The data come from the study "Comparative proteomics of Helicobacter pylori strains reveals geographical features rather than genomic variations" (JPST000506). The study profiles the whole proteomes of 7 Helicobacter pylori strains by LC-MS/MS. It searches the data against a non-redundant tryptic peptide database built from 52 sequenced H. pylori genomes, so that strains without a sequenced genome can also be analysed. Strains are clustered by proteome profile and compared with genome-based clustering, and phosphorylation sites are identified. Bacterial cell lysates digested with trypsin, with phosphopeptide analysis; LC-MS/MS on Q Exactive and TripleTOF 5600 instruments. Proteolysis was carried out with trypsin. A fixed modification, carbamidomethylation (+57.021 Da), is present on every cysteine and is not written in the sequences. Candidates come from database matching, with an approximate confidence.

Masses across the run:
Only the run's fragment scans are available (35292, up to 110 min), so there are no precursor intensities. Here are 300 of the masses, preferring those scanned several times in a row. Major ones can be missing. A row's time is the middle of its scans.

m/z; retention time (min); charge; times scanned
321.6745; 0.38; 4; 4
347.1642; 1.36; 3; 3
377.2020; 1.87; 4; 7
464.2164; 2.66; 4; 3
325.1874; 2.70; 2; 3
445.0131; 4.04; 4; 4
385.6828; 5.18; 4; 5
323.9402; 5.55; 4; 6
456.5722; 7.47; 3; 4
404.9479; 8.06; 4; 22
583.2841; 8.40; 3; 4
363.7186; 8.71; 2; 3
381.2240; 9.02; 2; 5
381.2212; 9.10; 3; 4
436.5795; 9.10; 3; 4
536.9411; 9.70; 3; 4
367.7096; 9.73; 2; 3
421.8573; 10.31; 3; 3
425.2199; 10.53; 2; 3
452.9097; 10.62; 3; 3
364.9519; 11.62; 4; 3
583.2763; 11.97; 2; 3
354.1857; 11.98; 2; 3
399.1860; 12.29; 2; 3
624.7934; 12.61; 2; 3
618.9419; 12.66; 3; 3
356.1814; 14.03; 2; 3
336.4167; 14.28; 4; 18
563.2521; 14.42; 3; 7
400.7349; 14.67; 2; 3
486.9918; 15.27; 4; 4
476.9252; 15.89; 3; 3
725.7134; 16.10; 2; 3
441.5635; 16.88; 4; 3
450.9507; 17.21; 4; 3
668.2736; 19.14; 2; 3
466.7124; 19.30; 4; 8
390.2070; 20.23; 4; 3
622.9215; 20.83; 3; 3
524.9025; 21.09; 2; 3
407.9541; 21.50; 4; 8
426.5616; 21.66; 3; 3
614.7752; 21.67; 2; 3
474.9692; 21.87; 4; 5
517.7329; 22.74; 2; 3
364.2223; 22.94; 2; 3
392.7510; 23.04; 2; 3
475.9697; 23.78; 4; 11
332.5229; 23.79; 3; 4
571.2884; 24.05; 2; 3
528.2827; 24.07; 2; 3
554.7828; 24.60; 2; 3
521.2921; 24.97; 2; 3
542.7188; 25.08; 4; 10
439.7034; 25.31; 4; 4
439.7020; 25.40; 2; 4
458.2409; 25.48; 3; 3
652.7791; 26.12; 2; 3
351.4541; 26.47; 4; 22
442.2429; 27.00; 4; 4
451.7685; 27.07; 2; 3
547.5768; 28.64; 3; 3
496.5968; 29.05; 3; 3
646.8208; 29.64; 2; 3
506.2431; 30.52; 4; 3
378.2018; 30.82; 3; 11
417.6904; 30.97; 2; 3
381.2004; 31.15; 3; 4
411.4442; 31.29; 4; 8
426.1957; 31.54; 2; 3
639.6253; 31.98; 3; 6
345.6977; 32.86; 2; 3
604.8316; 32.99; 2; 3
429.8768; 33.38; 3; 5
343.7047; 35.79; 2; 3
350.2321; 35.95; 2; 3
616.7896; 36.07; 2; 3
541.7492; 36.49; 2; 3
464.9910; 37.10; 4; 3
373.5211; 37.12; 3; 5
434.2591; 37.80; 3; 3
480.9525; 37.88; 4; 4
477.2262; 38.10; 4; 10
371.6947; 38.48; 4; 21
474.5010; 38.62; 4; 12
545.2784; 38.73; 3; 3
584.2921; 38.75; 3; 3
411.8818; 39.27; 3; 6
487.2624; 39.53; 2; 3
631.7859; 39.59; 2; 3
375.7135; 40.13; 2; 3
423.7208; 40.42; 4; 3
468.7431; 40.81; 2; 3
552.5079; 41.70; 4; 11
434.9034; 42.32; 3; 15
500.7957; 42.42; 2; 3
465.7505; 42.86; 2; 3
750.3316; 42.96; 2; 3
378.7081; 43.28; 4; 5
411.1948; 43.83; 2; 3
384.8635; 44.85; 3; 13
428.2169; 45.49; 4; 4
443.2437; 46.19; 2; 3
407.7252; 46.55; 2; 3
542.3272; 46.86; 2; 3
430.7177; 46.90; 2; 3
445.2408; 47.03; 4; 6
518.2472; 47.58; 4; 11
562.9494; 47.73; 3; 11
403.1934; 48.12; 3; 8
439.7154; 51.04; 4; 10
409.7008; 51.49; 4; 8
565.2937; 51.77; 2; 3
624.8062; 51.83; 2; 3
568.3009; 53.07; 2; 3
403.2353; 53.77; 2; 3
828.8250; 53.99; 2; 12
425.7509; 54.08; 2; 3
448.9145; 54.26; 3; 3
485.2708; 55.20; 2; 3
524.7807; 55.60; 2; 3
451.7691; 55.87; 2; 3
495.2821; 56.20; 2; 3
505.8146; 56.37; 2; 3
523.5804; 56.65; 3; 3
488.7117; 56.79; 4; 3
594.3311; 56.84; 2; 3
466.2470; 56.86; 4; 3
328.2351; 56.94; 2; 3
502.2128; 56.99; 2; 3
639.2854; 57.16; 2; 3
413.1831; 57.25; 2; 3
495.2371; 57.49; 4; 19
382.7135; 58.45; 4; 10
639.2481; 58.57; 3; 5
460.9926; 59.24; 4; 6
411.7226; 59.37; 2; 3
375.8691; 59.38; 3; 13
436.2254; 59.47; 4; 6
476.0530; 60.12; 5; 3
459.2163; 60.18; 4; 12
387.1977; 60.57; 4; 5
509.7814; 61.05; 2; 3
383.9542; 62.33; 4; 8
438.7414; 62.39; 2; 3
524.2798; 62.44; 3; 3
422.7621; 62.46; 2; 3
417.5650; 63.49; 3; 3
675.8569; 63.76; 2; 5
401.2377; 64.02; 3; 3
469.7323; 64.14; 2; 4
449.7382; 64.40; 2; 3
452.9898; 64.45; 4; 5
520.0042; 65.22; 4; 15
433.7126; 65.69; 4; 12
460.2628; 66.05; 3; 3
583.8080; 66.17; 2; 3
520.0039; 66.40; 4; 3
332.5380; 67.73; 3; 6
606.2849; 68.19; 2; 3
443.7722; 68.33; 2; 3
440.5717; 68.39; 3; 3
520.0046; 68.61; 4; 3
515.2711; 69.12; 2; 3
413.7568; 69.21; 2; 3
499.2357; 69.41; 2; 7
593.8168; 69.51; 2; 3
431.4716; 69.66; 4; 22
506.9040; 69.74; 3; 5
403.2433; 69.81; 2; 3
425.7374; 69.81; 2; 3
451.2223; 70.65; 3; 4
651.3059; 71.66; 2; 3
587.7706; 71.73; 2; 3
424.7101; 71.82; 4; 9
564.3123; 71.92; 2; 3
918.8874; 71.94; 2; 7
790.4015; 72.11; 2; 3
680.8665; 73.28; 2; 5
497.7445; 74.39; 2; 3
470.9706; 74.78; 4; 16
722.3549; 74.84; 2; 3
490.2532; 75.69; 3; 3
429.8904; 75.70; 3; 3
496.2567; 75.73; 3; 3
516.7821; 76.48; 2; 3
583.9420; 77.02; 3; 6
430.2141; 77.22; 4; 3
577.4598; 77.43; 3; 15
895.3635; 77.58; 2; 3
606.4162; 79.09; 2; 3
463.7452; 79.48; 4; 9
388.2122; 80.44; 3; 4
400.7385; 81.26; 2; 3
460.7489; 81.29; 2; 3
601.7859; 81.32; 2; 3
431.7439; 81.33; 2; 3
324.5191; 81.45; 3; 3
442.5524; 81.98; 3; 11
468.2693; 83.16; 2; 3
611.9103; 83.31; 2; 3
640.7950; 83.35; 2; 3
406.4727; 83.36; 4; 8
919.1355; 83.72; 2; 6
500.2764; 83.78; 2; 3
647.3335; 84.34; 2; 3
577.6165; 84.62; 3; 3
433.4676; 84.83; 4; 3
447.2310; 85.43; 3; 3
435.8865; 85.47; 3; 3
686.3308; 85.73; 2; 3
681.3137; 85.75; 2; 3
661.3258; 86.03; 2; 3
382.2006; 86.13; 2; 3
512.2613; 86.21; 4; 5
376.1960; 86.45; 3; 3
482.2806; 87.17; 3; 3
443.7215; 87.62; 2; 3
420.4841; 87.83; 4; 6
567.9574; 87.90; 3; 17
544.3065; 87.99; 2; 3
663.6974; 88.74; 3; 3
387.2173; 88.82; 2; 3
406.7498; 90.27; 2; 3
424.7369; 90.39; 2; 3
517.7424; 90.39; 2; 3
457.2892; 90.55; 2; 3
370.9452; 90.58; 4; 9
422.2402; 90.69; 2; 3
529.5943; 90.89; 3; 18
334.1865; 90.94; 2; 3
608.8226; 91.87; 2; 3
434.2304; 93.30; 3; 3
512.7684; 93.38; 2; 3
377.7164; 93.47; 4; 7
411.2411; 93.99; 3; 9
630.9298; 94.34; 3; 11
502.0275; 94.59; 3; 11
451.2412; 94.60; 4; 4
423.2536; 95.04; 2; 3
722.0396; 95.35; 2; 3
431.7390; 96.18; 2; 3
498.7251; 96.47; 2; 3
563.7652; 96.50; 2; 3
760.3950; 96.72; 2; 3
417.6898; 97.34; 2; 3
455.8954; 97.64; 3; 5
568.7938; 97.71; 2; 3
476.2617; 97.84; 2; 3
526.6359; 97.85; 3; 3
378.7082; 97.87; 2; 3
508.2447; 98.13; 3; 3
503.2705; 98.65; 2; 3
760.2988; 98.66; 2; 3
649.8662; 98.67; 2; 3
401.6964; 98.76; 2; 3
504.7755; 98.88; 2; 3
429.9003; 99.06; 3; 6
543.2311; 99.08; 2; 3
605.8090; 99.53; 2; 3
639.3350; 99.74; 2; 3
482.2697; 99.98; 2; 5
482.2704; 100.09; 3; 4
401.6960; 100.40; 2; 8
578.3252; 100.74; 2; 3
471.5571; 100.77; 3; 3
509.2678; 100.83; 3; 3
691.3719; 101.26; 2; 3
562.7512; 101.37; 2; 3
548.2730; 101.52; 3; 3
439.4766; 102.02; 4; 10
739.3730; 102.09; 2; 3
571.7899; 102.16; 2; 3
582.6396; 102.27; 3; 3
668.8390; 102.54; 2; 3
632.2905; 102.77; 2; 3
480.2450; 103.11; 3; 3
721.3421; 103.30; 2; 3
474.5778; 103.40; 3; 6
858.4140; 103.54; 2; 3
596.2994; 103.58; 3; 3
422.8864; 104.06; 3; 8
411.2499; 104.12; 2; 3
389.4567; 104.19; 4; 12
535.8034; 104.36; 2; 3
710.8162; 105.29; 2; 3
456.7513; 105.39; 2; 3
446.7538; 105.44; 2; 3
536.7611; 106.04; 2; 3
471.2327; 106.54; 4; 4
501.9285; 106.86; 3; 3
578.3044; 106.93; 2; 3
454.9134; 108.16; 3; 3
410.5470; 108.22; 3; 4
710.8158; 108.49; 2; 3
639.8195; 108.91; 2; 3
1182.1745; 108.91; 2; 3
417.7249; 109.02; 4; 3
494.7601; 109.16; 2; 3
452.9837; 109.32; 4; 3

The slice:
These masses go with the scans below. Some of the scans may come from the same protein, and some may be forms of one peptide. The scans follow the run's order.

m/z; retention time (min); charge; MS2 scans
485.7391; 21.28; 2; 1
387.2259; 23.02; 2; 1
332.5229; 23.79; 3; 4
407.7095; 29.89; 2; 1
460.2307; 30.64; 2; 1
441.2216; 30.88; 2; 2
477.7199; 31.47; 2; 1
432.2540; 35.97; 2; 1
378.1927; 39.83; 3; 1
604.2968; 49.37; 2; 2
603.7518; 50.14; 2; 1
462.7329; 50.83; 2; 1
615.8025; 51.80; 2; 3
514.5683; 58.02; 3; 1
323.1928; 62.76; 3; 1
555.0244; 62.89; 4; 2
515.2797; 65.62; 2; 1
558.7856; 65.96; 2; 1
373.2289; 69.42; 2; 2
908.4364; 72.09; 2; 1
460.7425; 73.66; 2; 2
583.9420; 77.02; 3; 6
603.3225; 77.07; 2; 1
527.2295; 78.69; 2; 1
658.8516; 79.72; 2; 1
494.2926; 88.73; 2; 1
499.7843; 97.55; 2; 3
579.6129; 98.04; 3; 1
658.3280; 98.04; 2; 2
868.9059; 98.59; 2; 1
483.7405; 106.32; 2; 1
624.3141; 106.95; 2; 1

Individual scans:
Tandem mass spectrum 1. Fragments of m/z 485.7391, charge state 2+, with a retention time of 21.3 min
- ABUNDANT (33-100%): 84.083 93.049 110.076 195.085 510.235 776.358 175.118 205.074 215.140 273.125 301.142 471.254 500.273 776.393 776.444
Match: GHFEPIDR (90%)
Annotation: 175.118 y1; 500.273 y4; 776.393 y6; 195.085 b2; 273.125 y2-NH3

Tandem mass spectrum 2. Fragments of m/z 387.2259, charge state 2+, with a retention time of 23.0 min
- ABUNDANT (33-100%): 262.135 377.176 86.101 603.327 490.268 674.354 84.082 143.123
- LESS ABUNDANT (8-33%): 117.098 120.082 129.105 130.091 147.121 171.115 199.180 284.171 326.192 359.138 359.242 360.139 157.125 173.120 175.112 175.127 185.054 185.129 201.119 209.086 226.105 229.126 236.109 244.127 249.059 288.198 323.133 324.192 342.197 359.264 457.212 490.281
Match: VAIIDDK (99%)
Annotation: 262.135 y2; 377.176 y3; 490.268 y4; 603.327 y5; 674.354 y6; 171.115 b2; 129.105 y1-H2O; 130.091 y1-NH3; 244.127 y2-H2O; 360.139 y3-NH3; 143.123 a2; 185.129 AI internal; 342.197 IID internal; 84.082 K-NH3 immonium

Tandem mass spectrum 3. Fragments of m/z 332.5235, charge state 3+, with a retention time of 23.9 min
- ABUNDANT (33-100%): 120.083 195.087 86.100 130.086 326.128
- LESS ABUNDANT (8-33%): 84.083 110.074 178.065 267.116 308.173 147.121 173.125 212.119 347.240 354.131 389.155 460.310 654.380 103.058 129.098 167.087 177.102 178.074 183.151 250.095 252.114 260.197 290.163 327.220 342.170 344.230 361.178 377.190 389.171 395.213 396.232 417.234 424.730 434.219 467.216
Match: FGHGHLSLK (99%)
Annotation: 260.197 y2; 347.240 y3; 460.310 y4; 654.380 y6; 396.232 y7²⁺; 424.730 y8²⁺; 129.098 y1-H2O; 130.086 y1-NH3; 177.102 a2; 308.173 GHL internal; 389.171 GHGH internal; 84.083 K-NH3 immonium; 110.074 H immonium; 120.083 F immonium

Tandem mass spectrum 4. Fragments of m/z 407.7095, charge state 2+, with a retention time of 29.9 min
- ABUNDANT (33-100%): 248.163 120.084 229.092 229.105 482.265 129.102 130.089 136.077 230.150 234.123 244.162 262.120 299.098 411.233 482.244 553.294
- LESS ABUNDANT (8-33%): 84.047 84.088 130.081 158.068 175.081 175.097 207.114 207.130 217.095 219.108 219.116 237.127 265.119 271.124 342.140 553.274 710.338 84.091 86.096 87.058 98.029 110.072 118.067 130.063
Match: NFAAYTK (99%)
Annotation: 248.163 y2; 411.233 y3; 482.265 y4; 553.294 y5; 262.120 b2; 129.102 y1-H2O; 130.089 y1-NH3; 230.150 y2-H2O; 87.058 a1; 234.123 a2; 120.084 F immonium; 136.077 Y immonium

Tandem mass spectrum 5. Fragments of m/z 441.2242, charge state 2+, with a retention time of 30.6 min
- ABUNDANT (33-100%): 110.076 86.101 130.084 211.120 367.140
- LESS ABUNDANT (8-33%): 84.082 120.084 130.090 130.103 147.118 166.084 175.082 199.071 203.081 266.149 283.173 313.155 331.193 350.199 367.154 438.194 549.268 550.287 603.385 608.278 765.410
Match: no peptide assigned

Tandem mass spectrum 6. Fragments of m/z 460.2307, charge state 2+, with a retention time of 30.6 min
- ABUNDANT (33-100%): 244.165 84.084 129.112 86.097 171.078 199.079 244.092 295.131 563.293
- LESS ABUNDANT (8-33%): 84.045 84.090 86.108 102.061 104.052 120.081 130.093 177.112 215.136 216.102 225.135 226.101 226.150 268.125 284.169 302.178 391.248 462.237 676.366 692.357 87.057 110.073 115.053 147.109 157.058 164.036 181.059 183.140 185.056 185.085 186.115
Match: NEITSMPK (99%)
Annotation: 147.109 y1; 244.165 y2; 462.237 y4; 676.366 y6; 244.092 b2; 226.150 y2-H2O; 87.057 a1; 84.045 E-H2O immonium; 86.097 L/I immonium; 104.052 M immonium

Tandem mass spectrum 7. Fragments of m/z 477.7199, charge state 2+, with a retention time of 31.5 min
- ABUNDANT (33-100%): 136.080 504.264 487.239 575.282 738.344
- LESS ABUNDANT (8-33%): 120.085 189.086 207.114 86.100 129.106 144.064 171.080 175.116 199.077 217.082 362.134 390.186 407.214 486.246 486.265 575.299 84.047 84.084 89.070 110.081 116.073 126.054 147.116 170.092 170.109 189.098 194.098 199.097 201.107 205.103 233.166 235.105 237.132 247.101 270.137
Match: DTYAPTMR (99%)
Annotation: 175.116 y1; 407.214 y3; 504.264 y4; 575.299 y5; 738.344 y6; 217.082 b2; 390.186 y3-NH3; 486.246 y4-H2O; 487.239 y4-NH3; 199.077 b2-H2O; 362.134 b3-H2O; 189.086 a2; 207.114 YA-CO internal; 235.105 YA internal

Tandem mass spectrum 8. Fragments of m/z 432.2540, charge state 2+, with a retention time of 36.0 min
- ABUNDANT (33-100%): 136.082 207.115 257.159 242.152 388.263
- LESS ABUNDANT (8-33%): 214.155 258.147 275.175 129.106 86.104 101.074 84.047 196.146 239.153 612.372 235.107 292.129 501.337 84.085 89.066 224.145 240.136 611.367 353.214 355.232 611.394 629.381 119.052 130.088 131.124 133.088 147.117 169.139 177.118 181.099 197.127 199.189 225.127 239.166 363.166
Match: AYQIIQK (90%); else AYQILQK (10%)
The I/L forms fit the peaks equally well.
Annotation (first sequence): 147.117 y1; 275.175 y2; 388.263 y3; 501.337 y4; 629.381 y5; 235.107 b2; 363.166 b3; 130.088 y1-NH3; 257.159 y2-H2O; 258.147 y2-NH3; 612.372 y5-NH3; 207.115 a2; 355.232 QII internal; 84.047 Q-NH3 immonium; 101.074 Q immonium

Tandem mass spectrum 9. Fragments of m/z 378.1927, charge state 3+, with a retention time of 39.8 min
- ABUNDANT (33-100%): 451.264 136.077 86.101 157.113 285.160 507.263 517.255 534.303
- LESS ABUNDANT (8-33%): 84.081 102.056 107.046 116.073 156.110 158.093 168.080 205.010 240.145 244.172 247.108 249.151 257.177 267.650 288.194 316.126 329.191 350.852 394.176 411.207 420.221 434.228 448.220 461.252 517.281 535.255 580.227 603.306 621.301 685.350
Match: RQYSM[+15.9949]YLR (98%)
Annotation: 288.194 y2; 451.264 y3; 685.350 y5; 285.160 b2; 448.220 b3; 535.255 b4; 158.093 y1-NH3; 434.228 y3-NH3; 517.255 b4-H2O; 257.177 a2; 420.221 a3; 507.263 a4; 136.077 Y immonium

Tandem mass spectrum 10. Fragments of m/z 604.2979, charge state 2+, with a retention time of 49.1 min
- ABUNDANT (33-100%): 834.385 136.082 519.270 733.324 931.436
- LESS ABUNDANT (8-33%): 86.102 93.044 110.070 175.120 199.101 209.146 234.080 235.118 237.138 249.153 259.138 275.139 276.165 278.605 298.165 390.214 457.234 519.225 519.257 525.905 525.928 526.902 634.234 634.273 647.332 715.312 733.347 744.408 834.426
Match: IYPTVDENTR (99%)
Annotation: 175.120 y1; 276.165 y2; 390.214 y3; 519.257 y4; 634.273 y5; 733.347 y6; 834.385 y7; 931.436 y8; 715.312 y6-H2O; 259.138 b2-H2O; 457.234 b4-H2O; 249.153 a2

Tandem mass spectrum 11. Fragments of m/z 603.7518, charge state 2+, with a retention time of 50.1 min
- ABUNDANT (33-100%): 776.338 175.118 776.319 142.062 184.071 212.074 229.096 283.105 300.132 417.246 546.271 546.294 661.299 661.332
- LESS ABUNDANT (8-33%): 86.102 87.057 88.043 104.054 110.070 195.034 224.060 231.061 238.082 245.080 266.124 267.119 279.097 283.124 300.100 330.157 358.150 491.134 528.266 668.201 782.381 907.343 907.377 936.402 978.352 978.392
Match: NNAMDDELER (99%)
Annotation: 175.118 y1; 417.246 y3; 546.294 y4; 661.299 y5; 776.338 y6; 907.377 y7; 978.392 y8; 229.096 b2; 300.132 b3; 528.266 y4-H2O; 212.074 b2-NH3; 283.105 b3-NH3; 87.057 a1; 231.061 DD internal; 245.080 DE internal; 491.134 MDDE internal; 104.054 M immonium

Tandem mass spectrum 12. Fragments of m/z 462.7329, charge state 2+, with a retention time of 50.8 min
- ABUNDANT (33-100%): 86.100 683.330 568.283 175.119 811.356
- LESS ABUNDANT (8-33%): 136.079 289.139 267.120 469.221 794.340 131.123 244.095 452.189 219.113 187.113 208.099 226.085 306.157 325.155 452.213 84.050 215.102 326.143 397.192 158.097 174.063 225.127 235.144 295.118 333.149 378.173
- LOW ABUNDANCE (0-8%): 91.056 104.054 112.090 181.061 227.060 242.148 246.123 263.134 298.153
Match: IQDVYMR (99%)
Annotation: 175.119 y1; 306.157 y2; 469.221 y3; 568.283 y4; 683.330 y5; 811.356 y6; 242.148 b2; 158.097 y1-NH3; 289.139 y2-NH3; 452.189 y3-NH3; 333.149 y5-H2O²⁺; 794.340 y6-NH3; 397.192 y6-H2O²⁺; 225.127 b2-NH3; 215.102 DV internal; 235.144 VY-CO internal; 244.095 QD internal; 263.134 VY internal; 104.054 M immonium

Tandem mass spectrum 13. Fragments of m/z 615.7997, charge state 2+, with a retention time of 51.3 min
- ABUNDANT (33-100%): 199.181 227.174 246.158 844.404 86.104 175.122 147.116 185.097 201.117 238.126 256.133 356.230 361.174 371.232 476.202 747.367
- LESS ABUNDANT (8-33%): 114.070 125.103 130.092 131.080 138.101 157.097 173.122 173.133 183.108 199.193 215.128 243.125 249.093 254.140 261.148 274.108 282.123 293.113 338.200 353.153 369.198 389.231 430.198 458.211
Match: LSADPSAIN[+0.9840]DAR (99%)
Annotation: 175.122 y1; 246.158 y2; 361.174 y3; 476.202 y4; 747.367 y7; 844.404 y8; 201.117 b2; 458.211 y4-H2O; 183.108 b2-H2O; 254.140 b3-H2O; 173.133 a2

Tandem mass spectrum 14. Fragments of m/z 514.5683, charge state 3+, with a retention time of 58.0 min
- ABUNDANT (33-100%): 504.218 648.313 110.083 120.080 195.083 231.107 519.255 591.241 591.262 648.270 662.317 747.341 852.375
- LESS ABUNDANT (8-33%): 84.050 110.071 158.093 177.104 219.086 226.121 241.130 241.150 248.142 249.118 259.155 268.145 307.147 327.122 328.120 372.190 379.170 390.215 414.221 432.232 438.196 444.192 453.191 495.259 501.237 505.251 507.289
Match: TRMDSVGFEESQR (99%)
Annotation: 390.215 y3; 519.255 y4; 648.313 y5; 852.375 y7; 504.218 b4; 591.262 b5; 747.341 b7; 158.093 y1-NH3; 372.190 y3-H2O; 501.237 y4-H2O; 241.130 b2-NH3; 120.080 F immonium

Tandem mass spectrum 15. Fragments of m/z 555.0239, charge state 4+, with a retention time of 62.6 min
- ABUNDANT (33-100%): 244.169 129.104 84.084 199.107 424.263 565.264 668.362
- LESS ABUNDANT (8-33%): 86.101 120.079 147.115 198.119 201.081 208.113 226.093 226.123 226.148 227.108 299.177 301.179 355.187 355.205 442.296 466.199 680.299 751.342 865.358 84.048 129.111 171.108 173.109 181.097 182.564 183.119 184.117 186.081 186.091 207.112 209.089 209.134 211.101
Match: KSSFDDANLAEENKPEPTPK (90%)
Annotation: 147.115 y1; 244.169 y2; 173.109 y3²⁺; 668.362 y6; 565.264 b5; 680.299 b6; 751.342 b7; 865.358 b8; 129.104 y1-H2O; 424.263 y4-H2O; 198.119 b2-H2O; 199.107 b2-NH3; 186.091 AN internal; 227.108 PE internal; 299.177 ANL internal; 355.205 KPE internal; 84.048 E-H2O immonium; 84.084 K-NH3 immonium; 120.079 F immonium

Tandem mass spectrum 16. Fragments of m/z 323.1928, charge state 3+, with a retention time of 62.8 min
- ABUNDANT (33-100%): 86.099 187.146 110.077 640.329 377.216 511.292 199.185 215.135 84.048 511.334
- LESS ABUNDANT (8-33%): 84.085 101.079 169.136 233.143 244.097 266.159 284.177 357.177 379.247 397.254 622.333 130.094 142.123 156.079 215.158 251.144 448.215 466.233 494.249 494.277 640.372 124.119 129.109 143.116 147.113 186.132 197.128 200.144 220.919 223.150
Match: TILENLHK (99%)
Annotation: 147.113 y1; 284.177 y2; 397.254 y3; 511.292 y4; 640.329 y5; 377.216 y6²⁺; 215.135 b2; 266.159 y2-H2O; 379.247 y3-H2O; 494.277 y4-NH3; 622.333 y5-H2O; 197.128 b2-H2O; 187.146 a2; 223.150 LH-CO internal; 251.144 LH internal; 357.177 LEN internal; 86.099 L/I immonium

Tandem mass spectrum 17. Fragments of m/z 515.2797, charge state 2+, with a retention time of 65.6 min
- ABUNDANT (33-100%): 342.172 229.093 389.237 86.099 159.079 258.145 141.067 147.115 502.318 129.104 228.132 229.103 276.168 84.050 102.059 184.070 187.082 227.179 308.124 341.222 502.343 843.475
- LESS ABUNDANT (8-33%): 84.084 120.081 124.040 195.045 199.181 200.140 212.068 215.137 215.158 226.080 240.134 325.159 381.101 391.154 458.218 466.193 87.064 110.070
Match: GENNLILEK (99%)
Annotation: 147.115 y1; 389.237 y3; 502.318 y4; 843.475 y7; 129.104 y1-H2O; 258.145 y2-H2O; 159.079 a2; 341.222 NLI internal; 342.172 NNL internal; 84.084 K-NH3 immonium; 86.099 L/I immonium

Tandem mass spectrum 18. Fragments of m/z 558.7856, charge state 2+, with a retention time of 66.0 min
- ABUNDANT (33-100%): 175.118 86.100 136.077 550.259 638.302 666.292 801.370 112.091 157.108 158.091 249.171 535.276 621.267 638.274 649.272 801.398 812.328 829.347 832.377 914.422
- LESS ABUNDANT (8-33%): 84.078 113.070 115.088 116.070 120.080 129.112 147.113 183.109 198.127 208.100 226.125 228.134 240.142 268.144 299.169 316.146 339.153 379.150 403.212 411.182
Match: RQYSMYLR (99%)
Annotation: 175.118 y1; 832.377 y6; 535.276 b4; 268.144 b4²⁺; 666.292 b5; 829.347 b6; 157.108 y1-H2O; 158.091 y1-NH3; 649.272 b5-NH3; 812.328 b6-NH3; 129.112 a1; 638.302 a5; 801.370 a6; 550.259 precursor-NH3²⁺; 136.077 Y immonium

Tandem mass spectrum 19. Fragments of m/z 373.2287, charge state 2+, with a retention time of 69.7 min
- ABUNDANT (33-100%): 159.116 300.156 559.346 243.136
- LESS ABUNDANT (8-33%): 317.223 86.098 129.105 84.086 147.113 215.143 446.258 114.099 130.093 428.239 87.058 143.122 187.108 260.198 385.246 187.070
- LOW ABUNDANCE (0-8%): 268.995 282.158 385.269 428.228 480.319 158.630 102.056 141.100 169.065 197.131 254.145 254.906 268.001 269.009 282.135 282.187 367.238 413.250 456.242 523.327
Match: SVLEGLK (65%); else SVLEGIK (30%)
The I/L forms fit the peaks equally well.
Annotation (first sequence): 147.113 y1; 260.198 y2; 317.223 y3; 446.258 y4; 559.346 y5; 187.108 b2; 129.105 y1-H2O; 159.116 a2; 187.070 EG internal; 215.143 LE-CO internal; 243.136 LE internal; 300.156 LEG internal; 86.098 L/I immonium; 102.056 E immonium

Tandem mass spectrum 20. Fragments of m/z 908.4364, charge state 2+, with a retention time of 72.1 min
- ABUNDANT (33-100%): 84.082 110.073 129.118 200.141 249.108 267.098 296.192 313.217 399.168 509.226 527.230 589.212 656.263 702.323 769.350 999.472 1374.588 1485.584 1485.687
Match: AKLENFNTEIEHENK (90%)
Annotation: 999.472 y8; 1374.588 y11; 200.141 b2; 313.217 b3; 509.226 y4-H2O; 1485.687 y12-H2O; 296.192 b3-NH3; 769.350 b13-H2O²⁺; 84.082 K-NH3 immonium; 110.073 H immonium

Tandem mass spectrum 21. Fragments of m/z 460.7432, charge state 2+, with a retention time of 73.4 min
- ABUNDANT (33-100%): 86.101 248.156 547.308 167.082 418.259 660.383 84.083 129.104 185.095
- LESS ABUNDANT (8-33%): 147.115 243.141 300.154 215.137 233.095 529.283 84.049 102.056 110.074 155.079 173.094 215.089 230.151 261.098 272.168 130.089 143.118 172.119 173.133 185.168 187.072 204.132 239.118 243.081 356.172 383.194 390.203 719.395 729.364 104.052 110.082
Match: EMIEGLTK (95%)
Annotation: 147.115 y1; 248.156 y2; 418.259 y4; 547.308 y5; 660.383 y6; 261.098 b2; 129.104 y1-H2O; 130.089 y1-NH3; 230.151 y2-H2O; 529.283 y5-H2O; 243.081 b2-H2O; 356.172 b3-H2O; 102.056 a1; 233.095 a2; 300.154 IEG internal; 104.052 M immonium

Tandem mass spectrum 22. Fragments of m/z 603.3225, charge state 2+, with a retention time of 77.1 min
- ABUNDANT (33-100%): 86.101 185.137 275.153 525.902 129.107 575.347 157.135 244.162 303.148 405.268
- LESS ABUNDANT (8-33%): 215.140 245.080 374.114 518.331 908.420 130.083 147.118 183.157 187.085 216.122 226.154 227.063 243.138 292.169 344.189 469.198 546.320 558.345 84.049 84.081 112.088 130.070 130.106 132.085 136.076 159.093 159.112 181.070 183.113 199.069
Match: LALEDEYKPK (90%)
Annotation: 147.118 y1; 244.162 y2; 908.420 y7; 130.083 y1-NH3; 226.154 y2-H2O; 157.135 a2; 84.081 K-NH3 immonium; 136.076 Y immonium

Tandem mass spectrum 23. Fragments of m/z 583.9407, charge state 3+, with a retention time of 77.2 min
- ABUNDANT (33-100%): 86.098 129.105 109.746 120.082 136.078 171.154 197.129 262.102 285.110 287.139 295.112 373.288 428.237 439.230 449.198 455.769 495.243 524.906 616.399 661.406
Match: unidentified

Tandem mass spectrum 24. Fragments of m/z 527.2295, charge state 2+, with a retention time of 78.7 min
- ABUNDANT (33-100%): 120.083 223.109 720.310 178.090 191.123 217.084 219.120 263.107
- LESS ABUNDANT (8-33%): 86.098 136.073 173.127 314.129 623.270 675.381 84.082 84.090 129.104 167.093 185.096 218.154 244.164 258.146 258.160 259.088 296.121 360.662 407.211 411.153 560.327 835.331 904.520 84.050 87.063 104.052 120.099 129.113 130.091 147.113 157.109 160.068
Match: AFDPSEMEK (99%)
Annotation: 147.113 y1; 407.211 y3; 623.270 y5; 720.310 y6; 360.662 y6²⁺; 835.331 y7; 219.120 b2; 129.104 y1-H2O; 258.146 y2-H2O; 191.123 a2; 296.121 PSE-H2O internal; 314.129 PSE internal; 84.082 K-NH3 immonium; 104.052 M immonium; 120.083 F immonium

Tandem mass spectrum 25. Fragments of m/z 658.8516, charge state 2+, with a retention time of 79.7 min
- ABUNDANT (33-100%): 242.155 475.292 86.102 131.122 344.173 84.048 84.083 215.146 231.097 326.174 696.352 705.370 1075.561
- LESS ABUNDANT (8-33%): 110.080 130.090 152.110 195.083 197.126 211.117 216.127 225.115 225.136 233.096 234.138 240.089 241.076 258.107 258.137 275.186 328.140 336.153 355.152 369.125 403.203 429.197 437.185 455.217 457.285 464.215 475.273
Match: LQQEITELQSK (90%)
Annotation: 234.138 y2; 475.292 y4; 705.370 y6; 1075.561 y9; 242.155 b2; 130.090 y1-NH3; 216.127 y2-H2O; 457.285 y4-H2O; 225.115 b2-NH3; 696.352 b6-NH3; 84.083 K-NH3 immonium

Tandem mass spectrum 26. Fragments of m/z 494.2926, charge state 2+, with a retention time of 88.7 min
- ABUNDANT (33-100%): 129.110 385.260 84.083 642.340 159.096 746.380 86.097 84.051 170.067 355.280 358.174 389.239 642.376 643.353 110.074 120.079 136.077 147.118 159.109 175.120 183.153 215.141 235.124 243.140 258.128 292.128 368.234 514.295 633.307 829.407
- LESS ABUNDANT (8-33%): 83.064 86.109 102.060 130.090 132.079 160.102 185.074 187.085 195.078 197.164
Match: LKIEDLEK (98%)
Annotation: 147.118 y1; 389.239 y3; 633.307 y5; 746.380 y6; 355.280 b3; 130.090 y1-NH3; 84.083 K-NH3 immonium; 86.097 L/I immonium

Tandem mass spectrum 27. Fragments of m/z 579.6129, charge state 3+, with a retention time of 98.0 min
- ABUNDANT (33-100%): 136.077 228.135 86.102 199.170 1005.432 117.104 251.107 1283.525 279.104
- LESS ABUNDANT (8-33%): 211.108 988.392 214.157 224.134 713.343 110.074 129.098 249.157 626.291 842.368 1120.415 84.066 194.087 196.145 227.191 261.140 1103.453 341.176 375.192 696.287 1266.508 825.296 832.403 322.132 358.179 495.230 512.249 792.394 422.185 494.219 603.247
Match: VQIIYDYESNHNNK (99%)
Annotation: 375.192 y3; 512.249 y4; 626.291 y5; 713.343 y6; 842.368 y7; 1005.432 y8; 1120.415 y9; 1283.525 y10; 228.135 b2; 129.098 y1-H2O; 358.179 y3-NH3; 495.230 y4-NH3; 696.287 y6-NH3; 988.392 y8-NH3; 494.219 y8-H2O²⁺; 1103.453 y9-NH3; 1266.508 y10-NH3; 211.108 b2-NH3; 110.074 H immonium; 136.077 Y immonium

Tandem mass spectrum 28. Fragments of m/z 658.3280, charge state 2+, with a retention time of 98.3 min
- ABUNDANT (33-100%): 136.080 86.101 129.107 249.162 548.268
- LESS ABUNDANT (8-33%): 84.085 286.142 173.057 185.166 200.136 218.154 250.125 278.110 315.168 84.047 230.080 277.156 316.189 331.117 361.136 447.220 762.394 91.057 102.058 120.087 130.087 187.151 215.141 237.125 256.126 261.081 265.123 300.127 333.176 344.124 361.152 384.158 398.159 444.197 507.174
Match: LYNYTLTNDAK (99%)
Annotation: 218.154 y2; 333.176 y3; 447.220 y4; 548.268 y5; 762.394 y7; 277.156 b2; 130.087 y1-NH3; 200.136 y2-H2O; 315.168 y3-H2O; 249.162 a2; 316.189 TLT internal

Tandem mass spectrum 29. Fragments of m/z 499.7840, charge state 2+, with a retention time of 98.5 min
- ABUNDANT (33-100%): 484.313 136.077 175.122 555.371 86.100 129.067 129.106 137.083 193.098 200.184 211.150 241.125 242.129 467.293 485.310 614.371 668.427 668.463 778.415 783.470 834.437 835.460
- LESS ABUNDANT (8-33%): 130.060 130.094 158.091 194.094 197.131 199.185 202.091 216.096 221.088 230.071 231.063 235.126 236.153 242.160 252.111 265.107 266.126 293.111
Match: TNDLAPLVR (99%)
Annotation: 175.122 y1; 484.313 y4; 555.371 y5; 668.463 y6; 783.470 y7; 216.096 b2; 158.091 y1-NH3; 467.293 y4-NH3; 86.100 L/I immonium; 485.310 y4 13C

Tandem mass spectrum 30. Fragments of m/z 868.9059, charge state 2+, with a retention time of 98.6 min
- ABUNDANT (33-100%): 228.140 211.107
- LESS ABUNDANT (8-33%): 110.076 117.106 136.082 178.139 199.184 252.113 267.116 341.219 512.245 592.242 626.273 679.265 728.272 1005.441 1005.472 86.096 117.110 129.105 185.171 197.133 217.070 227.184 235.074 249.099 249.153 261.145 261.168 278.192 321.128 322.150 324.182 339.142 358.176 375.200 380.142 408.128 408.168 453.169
Match: VQIIYDYESNHNNK (90%)
Annotation: 375.200 y3; 1005.441 y8; 341.219 b3; 129.105 y1-H2O; 358.176 y3-NH3; 211.107 b2-NH3; 321.128 SNH-H2O internal; 339.142 SNH internal; 380.142 YES internal; 86.096 L/I immonium

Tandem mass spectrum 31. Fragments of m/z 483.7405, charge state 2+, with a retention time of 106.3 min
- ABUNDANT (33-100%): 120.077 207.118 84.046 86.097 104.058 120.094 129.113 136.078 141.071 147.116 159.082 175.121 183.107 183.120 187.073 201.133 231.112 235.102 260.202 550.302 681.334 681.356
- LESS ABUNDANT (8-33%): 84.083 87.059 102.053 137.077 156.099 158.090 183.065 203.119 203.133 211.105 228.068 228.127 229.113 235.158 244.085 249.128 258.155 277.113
Match: GEVMVFER (99%)
Annotation: 175.121 y1; 550.302 y4; 681.334 y5; 187.073 b2; 158.090 y1-NH3; 159.082 a2; 258.155 a3; 84.046 E-H2O immonium; 102.053 E immonium; 129.113 R immonium

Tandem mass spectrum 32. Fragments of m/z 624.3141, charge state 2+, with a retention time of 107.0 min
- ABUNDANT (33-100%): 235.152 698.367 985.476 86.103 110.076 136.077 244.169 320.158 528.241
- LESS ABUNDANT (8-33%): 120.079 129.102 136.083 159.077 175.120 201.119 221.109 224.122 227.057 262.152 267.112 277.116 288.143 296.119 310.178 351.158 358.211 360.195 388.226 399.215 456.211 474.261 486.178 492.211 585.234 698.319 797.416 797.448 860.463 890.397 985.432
Match: YVGMVIGEHSR (99%)
Annotation: 175.120 y1; 262.152 y2; 399.215 y3; 528.241 y4; 698.367 y6; 797.416 y7; 985.476 y9; 320.158 b3; 456.211 y8-NH3²⁺; 235.152 a2; 136.077 Y immonium

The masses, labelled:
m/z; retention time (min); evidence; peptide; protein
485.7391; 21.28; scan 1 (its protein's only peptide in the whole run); GHFEPIDR; Restriction endonuclease (A0AAX0RI09) (rests on one peptide)
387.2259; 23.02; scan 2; VAIIDDK; phospholipase D (A0ABD4B6I4)
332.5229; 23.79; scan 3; FGHGHLSLK; Sialidase (A0A7K1P0K0)
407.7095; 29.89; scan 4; NFAAYTK; Catalase-related peroxidase (A0AAC8MZX5)
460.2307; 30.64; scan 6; NEITSMPK; hopJ
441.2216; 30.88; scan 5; unlabelled; -
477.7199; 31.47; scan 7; DTYAPTMR; Cytosine-specific methyltransferase (A0A1A9HA48)
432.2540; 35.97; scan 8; AYQIIQK; SabA N-terminal extracellular adhesion domain-containing protein (A0AB36KDY2)
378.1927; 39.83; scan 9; RQYSM[+15.9949]YLR; Outer membrane protein (A0AB36KDL6)
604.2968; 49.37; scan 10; IYPTVDENTR; hefB
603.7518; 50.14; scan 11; NNAMDDELER; serS
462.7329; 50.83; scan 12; IQDVYMR; bamA
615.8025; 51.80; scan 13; LSADPSAIN[+0.9840]DAR; SabA N-terminal extracellular adhesion domain-containing protein (A0AB36KDY2)
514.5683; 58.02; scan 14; TRMDSVGFEESQR; DUF374 domain-containing protein (A0AAD1DCL4)
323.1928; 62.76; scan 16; TILENLHK; Uncharacterized protein (A0AAD1DBX6)
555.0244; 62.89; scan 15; KSSFDDANLAEENKPEPTPK; Sialidase (A0A7K1P0K0)
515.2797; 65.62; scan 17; GENNLILEK; Polyprenyl synthetase family protein (A0A7K1NYJ3)
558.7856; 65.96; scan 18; RQYSMYLR; Outer membrane protein (A0AB36KDL6)
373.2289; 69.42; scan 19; SVLEGLK (I or L uncertain); Peptidase S41 (A0ABD6QXG8)
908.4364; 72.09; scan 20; AKLENFNTEIEHENK; flgS
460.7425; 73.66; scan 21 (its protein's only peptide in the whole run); EMIEGLTK; yajC (rests on one peptide)
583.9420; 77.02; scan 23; unlabelled; -
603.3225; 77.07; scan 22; LALEDEYKPK; sdaA
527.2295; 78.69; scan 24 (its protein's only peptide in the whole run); AFDPSEMEK; Nucleoside triphosphate pyrophosphatase (A0ABD7CDW8) (rests on one peptide)
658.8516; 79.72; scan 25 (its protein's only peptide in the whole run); LQQEITELQSK; Septum formation initiator (A0A0J8H7L8) (rests on one peptide)
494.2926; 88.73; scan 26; LKIEDLEK; gyrB
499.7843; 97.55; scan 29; TNDLAPLVR; a variant or close relative of ribB
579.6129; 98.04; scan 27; VQIIYDYESNHNNK; phospholipase D (A0ABD4B6I4)
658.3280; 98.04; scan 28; LYNYTLTNDAK; rimO
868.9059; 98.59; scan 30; VQIIYDYESNHNNK; phospholipase D (A0ABD4B6I4)
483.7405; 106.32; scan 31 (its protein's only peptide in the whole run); GEVMVFER; Flagellar motor switch protein FliN (A0A083YFY6) (rests on one peptide)
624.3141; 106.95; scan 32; YVGMVIGEHSR; bipA

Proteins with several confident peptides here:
- Scans 2, 27 and 30: 2 peptides of phospholipase D (AM496_02630, A0ABD4B6I4). These scans cover residues 78-91 and 127-133 of its 180 residues.
- Scans 3 and 15: 2 peptides of Sialidase (F7218_04965, A0A7K1P0K0). These scans cover residues 191-210 and 276-284 of its 321 residues.
- Scans 8 and 13: 2 peptides of SabA N-terminal extracellular adhesion domain-containing protein (B0X41_03005, A0AB36KDY2). These scans cover residues 69-80 and 175-181 of its 706 residues.